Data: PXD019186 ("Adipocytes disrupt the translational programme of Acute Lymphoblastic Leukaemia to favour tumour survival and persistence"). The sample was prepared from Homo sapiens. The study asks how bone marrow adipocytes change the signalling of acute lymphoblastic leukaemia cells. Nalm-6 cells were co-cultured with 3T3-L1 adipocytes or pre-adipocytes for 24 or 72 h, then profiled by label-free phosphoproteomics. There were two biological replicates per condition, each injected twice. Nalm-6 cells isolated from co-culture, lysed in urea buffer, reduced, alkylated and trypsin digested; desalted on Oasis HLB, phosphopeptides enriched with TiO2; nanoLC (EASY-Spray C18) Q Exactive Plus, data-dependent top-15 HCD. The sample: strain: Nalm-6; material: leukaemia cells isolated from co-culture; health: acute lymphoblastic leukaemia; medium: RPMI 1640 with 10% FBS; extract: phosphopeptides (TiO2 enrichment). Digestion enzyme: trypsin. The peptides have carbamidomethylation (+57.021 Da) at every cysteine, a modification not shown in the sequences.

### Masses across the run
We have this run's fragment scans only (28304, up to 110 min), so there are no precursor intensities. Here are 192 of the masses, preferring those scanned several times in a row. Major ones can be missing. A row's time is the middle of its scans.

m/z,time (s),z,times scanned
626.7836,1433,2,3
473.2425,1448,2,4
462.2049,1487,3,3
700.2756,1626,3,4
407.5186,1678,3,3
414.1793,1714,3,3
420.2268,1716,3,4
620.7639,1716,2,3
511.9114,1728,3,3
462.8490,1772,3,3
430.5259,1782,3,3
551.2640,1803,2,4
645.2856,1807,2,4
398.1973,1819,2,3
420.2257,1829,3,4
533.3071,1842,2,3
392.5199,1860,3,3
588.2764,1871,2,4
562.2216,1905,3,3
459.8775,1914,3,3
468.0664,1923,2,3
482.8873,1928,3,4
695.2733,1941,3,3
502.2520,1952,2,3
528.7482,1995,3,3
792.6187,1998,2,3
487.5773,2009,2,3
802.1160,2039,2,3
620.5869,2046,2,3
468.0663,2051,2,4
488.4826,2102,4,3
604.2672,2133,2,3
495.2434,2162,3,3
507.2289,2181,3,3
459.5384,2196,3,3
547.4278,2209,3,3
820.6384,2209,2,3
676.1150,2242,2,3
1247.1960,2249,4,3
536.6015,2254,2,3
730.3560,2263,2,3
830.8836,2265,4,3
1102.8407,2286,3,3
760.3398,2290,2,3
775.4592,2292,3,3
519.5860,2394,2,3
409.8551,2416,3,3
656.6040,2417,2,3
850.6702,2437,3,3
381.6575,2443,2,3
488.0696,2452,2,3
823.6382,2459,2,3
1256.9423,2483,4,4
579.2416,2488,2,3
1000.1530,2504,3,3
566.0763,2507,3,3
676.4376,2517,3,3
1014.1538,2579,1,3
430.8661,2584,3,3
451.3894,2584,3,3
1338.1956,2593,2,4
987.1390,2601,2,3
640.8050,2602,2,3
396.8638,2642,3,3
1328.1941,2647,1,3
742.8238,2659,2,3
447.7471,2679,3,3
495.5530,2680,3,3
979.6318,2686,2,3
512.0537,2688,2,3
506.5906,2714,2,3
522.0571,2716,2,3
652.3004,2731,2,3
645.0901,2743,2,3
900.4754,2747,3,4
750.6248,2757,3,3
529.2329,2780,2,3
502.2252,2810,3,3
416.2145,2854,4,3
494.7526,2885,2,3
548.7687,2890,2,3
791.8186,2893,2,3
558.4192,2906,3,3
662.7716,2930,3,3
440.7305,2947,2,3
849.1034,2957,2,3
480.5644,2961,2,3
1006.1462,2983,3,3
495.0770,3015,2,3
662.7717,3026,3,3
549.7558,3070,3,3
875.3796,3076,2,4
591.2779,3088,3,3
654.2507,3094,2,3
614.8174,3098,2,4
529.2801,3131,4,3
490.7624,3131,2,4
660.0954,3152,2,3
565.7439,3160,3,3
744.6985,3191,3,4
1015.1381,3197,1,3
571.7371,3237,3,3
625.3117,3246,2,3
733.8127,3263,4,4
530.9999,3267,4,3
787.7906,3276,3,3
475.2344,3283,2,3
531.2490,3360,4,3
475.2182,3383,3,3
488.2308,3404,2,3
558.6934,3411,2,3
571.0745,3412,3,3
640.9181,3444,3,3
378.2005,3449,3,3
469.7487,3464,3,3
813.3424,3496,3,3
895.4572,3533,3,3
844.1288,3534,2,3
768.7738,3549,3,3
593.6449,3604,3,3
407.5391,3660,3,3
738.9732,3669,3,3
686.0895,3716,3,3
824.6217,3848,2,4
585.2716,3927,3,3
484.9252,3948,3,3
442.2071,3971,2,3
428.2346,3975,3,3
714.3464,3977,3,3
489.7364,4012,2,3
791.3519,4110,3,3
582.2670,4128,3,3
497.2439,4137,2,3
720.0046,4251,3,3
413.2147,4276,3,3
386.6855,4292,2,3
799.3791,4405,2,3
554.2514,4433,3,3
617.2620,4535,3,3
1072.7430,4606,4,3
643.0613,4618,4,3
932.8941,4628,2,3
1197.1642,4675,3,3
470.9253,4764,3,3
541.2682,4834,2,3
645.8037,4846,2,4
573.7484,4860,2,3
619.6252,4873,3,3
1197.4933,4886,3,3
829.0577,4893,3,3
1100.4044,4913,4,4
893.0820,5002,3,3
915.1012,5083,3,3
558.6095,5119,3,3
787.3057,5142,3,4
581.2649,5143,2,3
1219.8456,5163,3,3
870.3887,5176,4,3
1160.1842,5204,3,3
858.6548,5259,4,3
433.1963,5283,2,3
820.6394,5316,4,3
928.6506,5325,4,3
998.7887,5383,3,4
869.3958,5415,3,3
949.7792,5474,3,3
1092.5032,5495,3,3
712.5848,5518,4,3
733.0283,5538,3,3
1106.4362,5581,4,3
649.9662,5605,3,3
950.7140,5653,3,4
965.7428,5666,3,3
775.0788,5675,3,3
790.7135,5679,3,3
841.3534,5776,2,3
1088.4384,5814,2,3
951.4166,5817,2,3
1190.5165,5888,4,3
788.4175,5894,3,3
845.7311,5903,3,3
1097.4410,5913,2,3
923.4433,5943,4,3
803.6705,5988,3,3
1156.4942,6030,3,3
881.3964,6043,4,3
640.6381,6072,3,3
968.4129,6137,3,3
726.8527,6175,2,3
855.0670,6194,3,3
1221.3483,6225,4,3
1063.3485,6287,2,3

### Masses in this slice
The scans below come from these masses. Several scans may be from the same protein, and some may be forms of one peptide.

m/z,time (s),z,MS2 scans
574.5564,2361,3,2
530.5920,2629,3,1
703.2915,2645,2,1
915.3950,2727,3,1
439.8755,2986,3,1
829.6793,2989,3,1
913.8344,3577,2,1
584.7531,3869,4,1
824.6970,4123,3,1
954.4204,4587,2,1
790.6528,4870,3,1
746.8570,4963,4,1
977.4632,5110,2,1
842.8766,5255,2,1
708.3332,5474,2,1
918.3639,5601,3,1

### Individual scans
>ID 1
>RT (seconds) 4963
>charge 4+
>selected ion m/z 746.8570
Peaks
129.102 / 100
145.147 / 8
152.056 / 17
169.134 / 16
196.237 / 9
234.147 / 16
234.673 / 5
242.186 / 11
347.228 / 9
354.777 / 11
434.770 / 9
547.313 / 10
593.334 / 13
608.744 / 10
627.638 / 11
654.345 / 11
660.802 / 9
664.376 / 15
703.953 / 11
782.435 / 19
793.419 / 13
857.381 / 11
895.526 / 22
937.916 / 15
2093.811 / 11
Interpreted peaks: y2 +SK = 234.15, y3 +L = 347.23, y5 +EA = 547.31, b2 +IK = 242.19, b7 = 782.44, b8 +L = 895.53, y1-H2O = 129.10, internal PVTENL = 654.35
Sequences that fit:
#1 IKPVTENLVLSSHTGFCQS(ph)SGDEALSK | 20%
#2 IKPVTENLVLSSHTGFCQSS(ph)GDEALSK | 15%
#3 IKPVTENLVLS(ph)SHTGFCQSSGDEALSK | 10%
#4 IKPVTENLVLSS(ph)HTGFCQSSGDEALSK | 10%
#5 anything else | 45%
Protein: Transcriptional regulator ATRX (ATRX, P46100), if the peptide is right

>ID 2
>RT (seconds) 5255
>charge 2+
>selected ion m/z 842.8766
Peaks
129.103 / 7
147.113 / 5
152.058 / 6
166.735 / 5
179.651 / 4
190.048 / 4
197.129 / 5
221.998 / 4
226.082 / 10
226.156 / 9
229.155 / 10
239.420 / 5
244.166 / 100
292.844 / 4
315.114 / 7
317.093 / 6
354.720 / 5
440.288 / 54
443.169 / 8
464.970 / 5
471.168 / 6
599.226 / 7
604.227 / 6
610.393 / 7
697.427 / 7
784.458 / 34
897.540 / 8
Interpreted peaks: y1 +K = 147.11, y2 +P = 244.17, y4 +PV = 440.29, y6 +GI = 610.39, y7 +S = 697.43, y8 +S = 784.46, y9 +L = 897.54, y1-H2O = 129.10, y2-H2O = 226.16, b3-H3PO4 = 317.09, internal PV = 197.13
Sequences that fit:
#1 S(ph)CSMNQLSSGIPVPK | 55%
#2 SCS(ph)MNQLSSGIPVPK | 45%
Protein: Stromal interaction molecule 2 (STIM2, Q9P246)

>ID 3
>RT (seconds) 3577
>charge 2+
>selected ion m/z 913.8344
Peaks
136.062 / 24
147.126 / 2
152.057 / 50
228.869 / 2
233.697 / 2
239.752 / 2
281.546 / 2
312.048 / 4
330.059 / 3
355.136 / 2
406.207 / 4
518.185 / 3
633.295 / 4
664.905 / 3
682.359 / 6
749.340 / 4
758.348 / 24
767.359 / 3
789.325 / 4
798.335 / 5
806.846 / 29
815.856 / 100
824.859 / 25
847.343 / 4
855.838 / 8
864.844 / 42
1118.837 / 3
Interpreted peaks: y4 = 406.21, y6 +LY = 682.36, p-H3PO4²⁺ = 864.84
Sequences that fit:
#1 DS(ph)YSSSRS(ph)DLYSSGR | 10%
#2 DS(ph)YSSS(ph)RSDLYSSGR | 5%
#3 DS(ph)YSS(ph)SRSDLYSSGR | 5%
#4 DS(ph)YS(ph)SSRSDLYSSGR | 5%
#5 anything else | 75%
Protein: RNA-binding motif protein, X chromosome (RBMX, P38159), if the peptide is right

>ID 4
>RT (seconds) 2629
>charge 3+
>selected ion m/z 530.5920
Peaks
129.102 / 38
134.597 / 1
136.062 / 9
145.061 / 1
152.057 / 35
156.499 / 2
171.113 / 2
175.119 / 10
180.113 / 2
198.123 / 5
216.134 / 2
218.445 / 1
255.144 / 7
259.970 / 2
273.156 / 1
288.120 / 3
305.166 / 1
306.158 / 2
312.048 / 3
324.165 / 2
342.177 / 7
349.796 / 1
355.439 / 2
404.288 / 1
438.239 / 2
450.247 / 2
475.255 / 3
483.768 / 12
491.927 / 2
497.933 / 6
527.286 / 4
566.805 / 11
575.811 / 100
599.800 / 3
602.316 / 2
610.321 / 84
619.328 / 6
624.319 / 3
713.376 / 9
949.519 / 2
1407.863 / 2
Interpreted peaks: y1 +R = 175.12, y6 = 713.38, y8²⁺ +PR = 483.77, y9²⁺ +S = 527.29, y10²⁺ +P = 575.81, b2 +GS = 145.06, b3 +K = 273.16, y8-NH3²⁺ = 475.26, y10-H2O²⁺ = 566.81, y11-H3PO4²⁺ = 610.32, b3-H2O = 255.14, b4-H3PO4 = 342.18, p-H3PO4³⁺ = 497.93, internal SK-H2O = 198.12, internal SK = 216.13
Sequences that fit:
#1 GSKS(ph)PSPRPNMPVR | 98%
Protein: 3'-5' RNA helicase YTHDC2 (YTHDC2, Q9H6S0)

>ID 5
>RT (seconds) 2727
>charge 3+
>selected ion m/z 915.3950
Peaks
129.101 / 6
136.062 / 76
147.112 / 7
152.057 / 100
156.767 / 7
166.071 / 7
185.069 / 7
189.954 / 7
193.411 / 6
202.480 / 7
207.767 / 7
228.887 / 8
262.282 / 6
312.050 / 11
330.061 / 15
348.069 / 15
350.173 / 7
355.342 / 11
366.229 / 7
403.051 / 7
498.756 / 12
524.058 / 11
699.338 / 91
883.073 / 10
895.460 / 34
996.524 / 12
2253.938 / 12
Interpreted peaks: y1 +K = 147.11, b6 = 699.34, b6²⁺ = 350.17, b8 +PV = 895.46, b9²⁺ +T = 498.76, y1-H2O = 129.10
Sequences that fit:
#1 RPTETNPVTSNS(ph)DEECNETVKEK | 20%
#2 RPTETNPVTSNSDEECNET(ph)VKEK | 20%
#3 RPTETNPVTS(ph)NSDEECNETVKEK | 15%
#4 anything else | 45%
Protein: Transcriptional regulator ATRX (ATRX, P46100), if the peptide is right

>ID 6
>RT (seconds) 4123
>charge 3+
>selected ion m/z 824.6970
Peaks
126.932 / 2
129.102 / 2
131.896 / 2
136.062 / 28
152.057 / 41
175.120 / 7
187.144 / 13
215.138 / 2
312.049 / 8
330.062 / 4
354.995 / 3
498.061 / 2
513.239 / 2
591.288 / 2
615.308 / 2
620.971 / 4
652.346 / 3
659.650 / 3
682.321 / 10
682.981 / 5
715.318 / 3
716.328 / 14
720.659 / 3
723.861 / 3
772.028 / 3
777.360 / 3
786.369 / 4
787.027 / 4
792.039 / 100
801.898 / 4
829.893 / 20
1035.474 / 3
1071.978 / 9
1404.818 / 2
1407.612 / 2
Interpreted peaks: y1 +R = 175.12, y5 = 716.33, y8²⁺ +PPD = 513.24, y12²⁺ = 723.86, y13²⁺ +R = 801.90, y17²⁺ = 1071.98, b2 +TL = 215.14, b10-H3PO4²⁺ = 591.29, b12-H2O²⁺ = 715.32, b15-H3PO4²⁺ = 829.89, a2 = 187.14, p-H3PO4³⁺ = 792.04
Sequences that fit:
#1 TLDS(ph)DEERPRPAPPDWSHMR | 90%
Protein: HIRA-interacting protein 3 (HIRIP3, Q9BW71)

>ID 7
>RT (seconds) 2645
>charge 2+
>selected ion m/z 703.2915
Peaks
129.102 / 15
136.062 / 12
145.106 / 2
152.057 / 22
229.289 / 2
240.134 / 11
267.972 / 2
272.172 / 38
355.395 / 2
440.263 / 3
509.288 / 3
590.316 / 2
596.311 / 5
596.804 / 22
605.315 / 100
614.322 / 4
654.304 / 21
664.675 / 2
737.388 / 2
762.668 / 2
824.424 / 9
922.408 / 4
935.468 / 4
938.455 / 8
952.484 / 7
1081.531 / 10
Interpreted peaks: y2 +PR = 272.17, y4-H3PO4 = 440.26, y8-H3PO4 = 922.41, b2-H2O = 240.13, p-H3PO4²⁺ = 654.30
Sequences that fit:
#1 KEQSEVS(ph)VS(ph)PR | 45%
#2 KEQS(ph)EVSVS(ph)PR | 45%
Protein: Arginine/serine-rich coiled-coil protein 2 (RSRC2, Q7L4I2)

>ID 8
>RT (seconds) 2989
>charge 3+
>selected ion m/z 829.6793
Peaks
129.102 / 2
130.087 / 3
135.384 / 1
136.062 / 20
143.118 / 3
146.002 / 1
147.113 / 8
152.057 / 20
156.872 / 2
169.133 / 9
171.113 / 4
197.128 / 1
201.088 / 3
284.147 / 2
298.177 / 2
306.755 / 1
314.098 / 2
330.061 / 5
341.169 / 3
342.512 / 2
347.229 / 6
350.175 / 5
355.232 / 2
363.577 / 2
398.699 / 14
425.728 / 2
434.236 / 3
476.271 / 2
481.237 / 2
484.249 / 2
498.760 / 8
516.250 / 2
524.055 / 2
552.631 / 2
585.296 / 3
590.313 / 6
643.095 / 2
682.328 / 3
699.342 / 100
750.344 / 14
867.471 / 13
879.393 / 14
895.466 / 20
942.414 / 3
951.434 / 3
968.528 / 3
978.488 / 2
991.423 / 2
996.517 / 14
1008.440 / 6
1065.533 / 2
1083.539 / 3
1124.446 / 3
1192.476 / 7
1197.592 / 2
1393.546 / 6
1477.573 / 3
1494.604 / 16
Interpreted peaks: y1 +K = 147.11, y3 +TV = 347.23, y4 +E = 476.27, y5 +N = 590.31, y6 +C = 750.34, y7 +E = 879.39, y8 +E = 1008.44, b4 = 484.25, b5 +T = 585.30, b6 +N = 699.34, b6²⁺ = 350.18, b7²⁺ +P = 398.70, b8 +V = 895.47, b9 +T = 996.52, b9²⁺ = 498.76, b10 +S = 1083.54, b11 +N = 1197.59, y1-H2O = 129.10, y1-NH3 = 130.09, y10-H3PO4 = 1192.48, y12-H3PO4 = 1393.55, y13-H3PO4 = 1494.60, b5-H2O²⁺ = 284.15, b6-NH3 = 682.33, b6-H2O²⁺ = 341.17, b9-H2O = 978.49, b10-H2O = 1065.53, a8 = 867.47, internal PV-CO = 169.13, internal PV = 197.13, internal PVT = 298.18
Sequences that fit:
#1 RPTETNPVTSNS(ph)DEECNETVK | 98%
Protein: Transcriptional regulator ATRX (ATRX, P46100)

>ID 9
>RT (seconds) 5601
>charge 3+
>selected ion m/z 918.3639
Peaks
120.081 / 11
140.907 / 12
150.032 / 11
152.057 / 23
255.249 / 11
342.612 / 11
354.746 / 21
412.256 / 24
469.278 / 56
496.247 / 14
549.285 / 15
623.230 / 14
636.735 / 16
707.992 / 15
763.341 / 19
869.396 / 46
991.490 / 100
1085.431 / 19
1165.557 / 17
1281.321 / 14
Interpreted peaks: y4 = 412.26, y5 +G = 469.28, y9 = 991.49, y9²⁺ = 496.25, y11 +SS = 1165.56, immonium F = 120.08
Sequences that fit:
#1 FRFNS(ph)ESESGS(ph)EASSPDYFGPPAK | 10%
#2 FRFNS(ph)ESES(ph)GSEASSPDYFGPPAK | 10%
#3 FRFNS(ph)ES(ph)ESGSEASSPDYFGPPAK | 10%
#4 FRFNSES(ph)ESGS(ph)EASSPDYFGPPAK | 5%
#5 anything else | 65%
Protein: HIRA-interacting protein 3 (HIRIP3, Q9BW71), if the peptide is right

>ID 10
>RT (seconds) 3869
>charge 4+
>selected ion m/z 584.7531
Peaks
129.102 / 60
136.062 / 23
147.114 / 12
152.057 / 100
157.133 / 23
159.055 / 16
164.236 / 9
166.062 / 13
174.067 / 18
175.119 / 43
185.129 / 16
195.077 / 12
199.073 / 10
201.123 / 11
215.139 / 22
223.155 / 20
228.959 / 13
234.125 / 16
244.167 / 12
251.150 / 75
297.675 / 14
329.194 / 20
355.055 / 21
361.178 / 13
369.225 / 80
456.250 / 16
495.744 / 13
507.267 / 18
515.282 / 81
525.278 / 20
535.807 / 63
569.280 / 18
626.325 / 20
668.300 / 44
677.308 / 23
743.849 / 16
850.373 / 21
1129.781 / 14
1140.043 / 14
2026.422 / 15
Interpreted peaks: y1 +R = 175.12, y3 +PP = 369.23, b2 +LH = 251.15, b5 +DFL = 626.33, b12²⁺ = 677.31, y5-H3PO4 = 525.28, b9-H2O²⁺ = 495.74, b12-H2O²⁺ = 668.30, a2 = 223.16
Sequences that fit:
#1 LHDFLAHSSEESEETS(ph)SPPR at M+1 | 55%
#2 LHDFLAHSSEESEETSS(ph)PPR at M+1 | 20%
#3 anything else | 25%
Protein: Transcriptional regulator ATRX (ATRX, P46100), if the peptide is right

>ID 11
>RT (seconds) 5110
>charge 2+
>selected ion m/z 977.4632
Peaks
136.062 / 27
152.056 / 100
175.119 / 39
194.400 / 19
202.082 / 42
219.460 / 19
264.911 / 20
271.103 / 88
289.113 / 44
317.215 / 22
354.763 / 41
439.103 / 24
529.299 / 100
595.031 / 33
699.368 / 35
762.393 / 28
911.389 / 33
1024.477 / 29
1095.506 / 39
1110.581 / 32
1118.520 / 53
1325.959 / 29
Interpreted peaks: y3 +AVK = 317.22, y5 +PD = 529.30, y8 +NTS(ph) = 911.39, y9 +I = 1024.48, y10 +A = 1095.51, b2 +SN = 202.08, b3 +S = 289.11, y7-H3PO4 = 699.37, b3-H2O = 271.10
Sequences that fit:
#1 SNSLSEQLAINTS(ph)PDAVK | 85%
#2 anything else | 15%
Protein: FK506-binding protein 15 (FKBP15, Q5T1M5)

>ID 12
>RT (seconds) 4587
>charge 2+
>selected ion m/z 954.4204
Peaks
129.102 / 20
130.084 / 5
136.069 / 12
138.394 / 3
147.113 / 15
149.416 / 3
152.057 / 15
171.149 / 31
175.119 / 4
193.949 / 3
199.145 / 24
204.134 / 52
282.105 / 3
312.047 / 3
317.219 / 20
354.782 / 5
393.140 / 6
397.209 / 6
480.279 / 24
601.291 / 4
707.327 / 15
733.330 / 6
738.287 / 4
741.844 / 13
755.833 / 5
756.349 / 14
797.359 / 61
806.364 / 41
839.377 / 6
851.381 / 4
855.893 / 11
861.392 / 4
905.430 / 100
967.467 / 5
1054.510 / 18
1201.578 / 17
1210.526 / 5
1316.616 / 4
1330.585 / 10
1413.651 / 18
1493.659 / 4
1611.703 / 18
Interpreted peaks: y1 +K = 147.11, y2 +G = 204.13, y3 +L = 317.22, y4 +Y = 480.28, y7 +DED = 839.38, y8 +K = 967.47, y9 +S = 1054.51, y10 +F = 1201.58, y10²⁺ = 601.29, y11 +D = 1316.62, y12 +P = 1413.65, y12²⁺ = 707.33, b2 +VV = 199.15, y1-H2O = 129.10, y1-NH3 = 130.08, y13-H3PO4²⁺ = 741.84, y14-H3PO4 = 1611.70, y14-H3PO4²⁺ = 806.36, y15-H3PO4²⁺ = 855.89, b4-H3PO4 = 397.21, b7-H3PO4 = 756.35, b12-H3PO4 = 1330.59, b13-H3PO4 = 1493.66, a2 = 171.15, p-H3PO4²⁺ = 905.43
Sequences that fit:
#1 VVES(ph)PDFSKDEDYLGK | 99%
Protein: SEC23-interacting protein (SEC23IP, Q9Y6Y8)

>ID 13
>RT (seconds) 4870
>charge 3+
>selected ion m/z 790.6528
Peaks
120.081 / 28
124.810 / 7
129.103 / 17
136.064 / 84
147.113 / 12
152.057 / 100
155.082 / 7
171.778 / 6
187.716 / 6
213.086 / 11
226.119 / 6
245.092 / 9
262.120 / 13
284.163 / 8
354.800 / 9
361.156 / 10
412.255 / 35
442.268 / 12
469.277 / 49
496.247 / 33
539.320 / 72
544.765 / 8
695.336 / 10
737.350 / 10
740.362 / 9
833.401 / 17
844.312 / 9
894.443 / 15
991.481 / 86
Interpreted peaks: y1 +K = 147.11, y4 +PPA = 412.26, y5 +G = 469.28, y8 +DYF = 894.44, y9 +P = 991.48, y9²⁺ = 496.25, b2 +FN = 262.12, y1-H2O = 129.10, b2-NH3 = 245.09, internal GP = 155.08, internal PD = 213.09, immonium F = 120.08
Sequences that fit:
#1 FNSESESGSEASS(ph)PDYFGPPAK | 30%
#2 FNSESESGSEAS(ph)SPDYFGPPAK | 15%
#3 FNS(ph)ESESGSEASSPDYFGPPAK | 15%
#4 FNSES(ph)ESGSEASSPDYFGPPAK | 10%
#5 anything else | 30%
Protein: HIRA-interacting protein 3 (HIRIP3, Q9BW71), if the peptide is right

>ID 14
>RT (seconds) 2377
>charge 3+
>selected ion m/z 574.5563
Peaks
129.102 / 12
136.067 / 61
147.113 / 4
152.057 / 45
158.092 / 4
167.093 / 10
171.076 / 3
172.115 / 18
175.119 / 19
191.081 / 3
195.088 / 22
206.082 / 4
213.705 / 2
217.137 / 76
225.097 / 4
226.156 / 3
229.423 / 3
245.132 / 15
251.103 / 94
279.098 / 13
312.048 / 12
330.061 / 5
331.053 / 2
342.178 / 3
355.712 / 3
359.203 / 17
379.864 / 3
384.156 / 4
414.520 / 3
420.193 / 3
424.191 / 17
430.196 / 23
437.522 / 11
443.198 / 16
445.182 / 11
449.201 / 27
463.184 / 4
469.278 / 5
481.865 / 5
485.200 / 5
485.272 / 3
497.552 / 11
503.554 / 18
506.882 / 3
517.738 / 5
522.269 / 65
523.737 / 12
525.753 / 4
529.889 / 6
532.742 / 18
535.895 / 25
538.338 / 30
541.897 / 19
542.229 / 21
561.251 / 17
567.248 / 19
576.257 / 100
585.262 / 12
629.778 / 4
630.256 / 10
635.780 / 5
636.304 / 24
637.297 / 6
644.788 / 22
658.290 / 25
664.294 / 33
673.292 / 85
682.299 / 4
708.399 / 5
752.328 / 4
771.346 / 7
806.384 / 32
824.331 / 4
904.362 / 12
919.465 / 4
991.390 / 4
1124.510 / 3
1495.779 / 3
Interpreted peaks: y1 +R = 175.12, y3 +PS = 359.20, y4 +Y = 522.27, y5 +D = 637.30, y6 +D = 752.33, y12³⁺ = 481.87, b2 +DY = 279.10, y1-NH3 = 158.09, y3-NH3 = 342.18, y9-H3PO4²⁺ = 532.74, y10-H3PO4²⁺ = 576.26, y11-H3PO4²⁺ = 644.79, y12-H3PO4²⁺ = 673.29, a2 = 251.10, p-H3PO4³⁺ = 541.90, internal YGHS = 445.18, internal DYPS = 463.18, p-H3PO4³⁺ isotope = 542.23
Sequences that fit:
#1 DYGHSS(ph)SRDDYPSR | 50%
#2 DYGHSSS(ph)RDDYPSR | 45%
#3 DYGHS(ph)SSRDDYPSR | 5%
Protein: RNA-binding motif protein, X chromosome (RBMX, P38159) (or a close relative)

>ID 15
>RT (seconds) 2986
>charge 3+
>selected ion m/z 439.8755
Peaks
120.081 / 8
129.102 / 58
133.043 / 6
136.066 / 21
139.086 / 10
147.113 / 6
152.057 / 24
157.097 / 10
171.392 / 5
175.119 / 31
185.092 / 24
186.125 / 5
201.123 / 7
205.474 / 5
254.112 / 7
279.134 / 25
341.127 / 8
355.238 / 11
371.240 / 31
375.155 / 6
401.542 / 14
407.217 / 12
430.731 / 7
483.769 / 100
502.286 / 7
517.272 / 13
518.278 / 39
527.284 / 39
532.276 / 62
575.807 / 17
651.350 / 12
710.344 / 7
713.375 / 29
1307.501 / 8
Against scan 4, this peptide measures about 272.15 Da lighter. Shared peaks include scan 4's y1, y6 and y8²⁺.
Interpreted peaks: y1 +R = 175.12, y3 +PV = 371.24, y3²⁺ = 186.13, y4 +M = 502.29, y6 +PN = 713.38, y8²⁺ +PR = 483.77, b2 +SP = 185.09, y9-H3PO4²⁺ = 518.28, b3-H3PO4 = 254.11, a2 = 157.10, p-H3PO4³⁺ = 407.22
Sequences that fit:
#1 SPS(ph)PRPNMPVR | 60%
#2 S(ph)PSPRPNMPVR | 40%
Protein: 3'-5' RNA helicase YTHDC2 (YTHDC2, Q9H6S0)

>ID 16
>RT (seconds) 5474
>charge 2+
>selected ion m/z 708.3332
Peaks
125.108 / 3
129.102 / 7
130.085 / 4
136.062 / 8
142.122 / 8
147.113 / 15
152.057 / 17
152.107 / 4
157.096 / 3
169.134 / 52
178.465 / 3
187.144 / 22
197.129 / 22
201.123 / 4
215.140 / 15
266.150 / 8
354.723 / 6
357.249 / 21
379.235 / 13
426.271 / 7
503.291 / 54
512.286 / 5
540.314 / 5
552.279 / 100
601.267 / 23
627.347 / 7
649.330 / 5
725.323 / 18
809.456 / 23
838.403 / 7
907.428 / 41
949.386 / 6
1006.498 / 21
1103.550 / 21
Interpreted peaks: y1 +K = 147.11, y3 +PI = 357.25, y6 +SNS(ph) = 725.32, y7 +L = 838.40, y10²⁺ +PVS(ph) = 601.27, b2 +LT = 215.14, y1-H2O = 129.10, y1-NH3 = 130.09, y4-H3PO4 = 426.27, y5-H3PO4 = 540.31, y6-H3PO4 = 627.35, y8-H3PO4 = 907.43, y9-H3PO4 = 1006.50, y10-H3PO4 = 1103.55, y10-H3PO4²⁺ = 552.28, b2-H2O = 197.13, a2 = 187.14, internal LS = 201.12
Sequences that fit:
#1 LTPVS(ph)LSNS(ph)PIK | 98%
Protein: Transcriptional regulator ATRX (ATRX, P46100)

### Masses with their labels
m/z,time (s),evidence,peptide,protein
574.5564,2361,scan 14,DYGHSS(ph)SRDDYPSR (site uncertain),RBMX (or a close relative)
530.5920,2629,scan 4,GSKS(ph)PSPRPNMPVR,YTHDC2
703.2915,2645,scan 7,KEQSEVS(ph)VS(ph)PR (site uncertain),RSRC2
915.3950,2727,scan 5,RPTETNPVTSNS(ph)DEECNETVKEK (only a guess),"ATRX, if the peptide is right"
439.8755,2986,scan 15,SPS(ph)PRPNMPVR (site uncertain),YTHDC2
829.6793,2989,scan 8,RPTETNPVTSNS(ph)DEECNETVK,ATRX
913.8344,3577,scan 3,DS(ph)YSSSRS(ph)DLYSSGR (only a guess),"RBMX, if the peptide is right"
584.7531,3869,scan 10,LHDFLAHSSEESEETS(ph)SPPR at M+1 (uncertain),"ATRX, if the peptide is right"
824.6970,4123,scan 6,TLDS(ph)DEERPRPAPPDWSHMR,HIRIP3
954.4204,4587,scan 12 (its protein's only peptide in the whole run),VVES(ph)PDFSKDEDYLGK,SEC23IP (rests on one peptide)
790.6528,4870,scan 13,FNSESESGSEASS(ph)PDYFGPPAK (only a guess),"HIRIP3, if the peptide is right"
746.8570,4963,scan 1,IKPVTENLVLSSHTGFCQS(ph)SGDEALSK (only a guess),"ATRX, if the peptide is right"
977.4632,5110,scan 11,SNSLSEQLAINTS(ph)PDAVK,FKBP15
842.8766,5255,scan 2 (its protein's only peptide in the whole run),S(ph)CSMNQLSSGIPVPK (site uncertain),STIM2 (rests on one peptide)
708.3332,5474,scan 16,LTPVS(ph)LSNS(ph)PIK,ATRX
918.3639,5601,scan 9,FRFNS(ph)ESESGS(ph)EASSPDYFGPPAK (only a guess),"HIRIP3, if the peptide is right"

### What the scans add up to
- Scans 4 and 15: 2 peptides of 3'-5' RNA helicase YTHDC2 (YTHDC2, Q9H6S0). These scans cover residues 1276-1289 of its 1430 residues.
- Scans 8 and 16: 2 peptides of Transcriptional regulator ATRX (ATRX, P46100). These scans cover residues 590-601 and 666-686 of its 2492 residues. Scans 1, 5 and 10 may belong here too.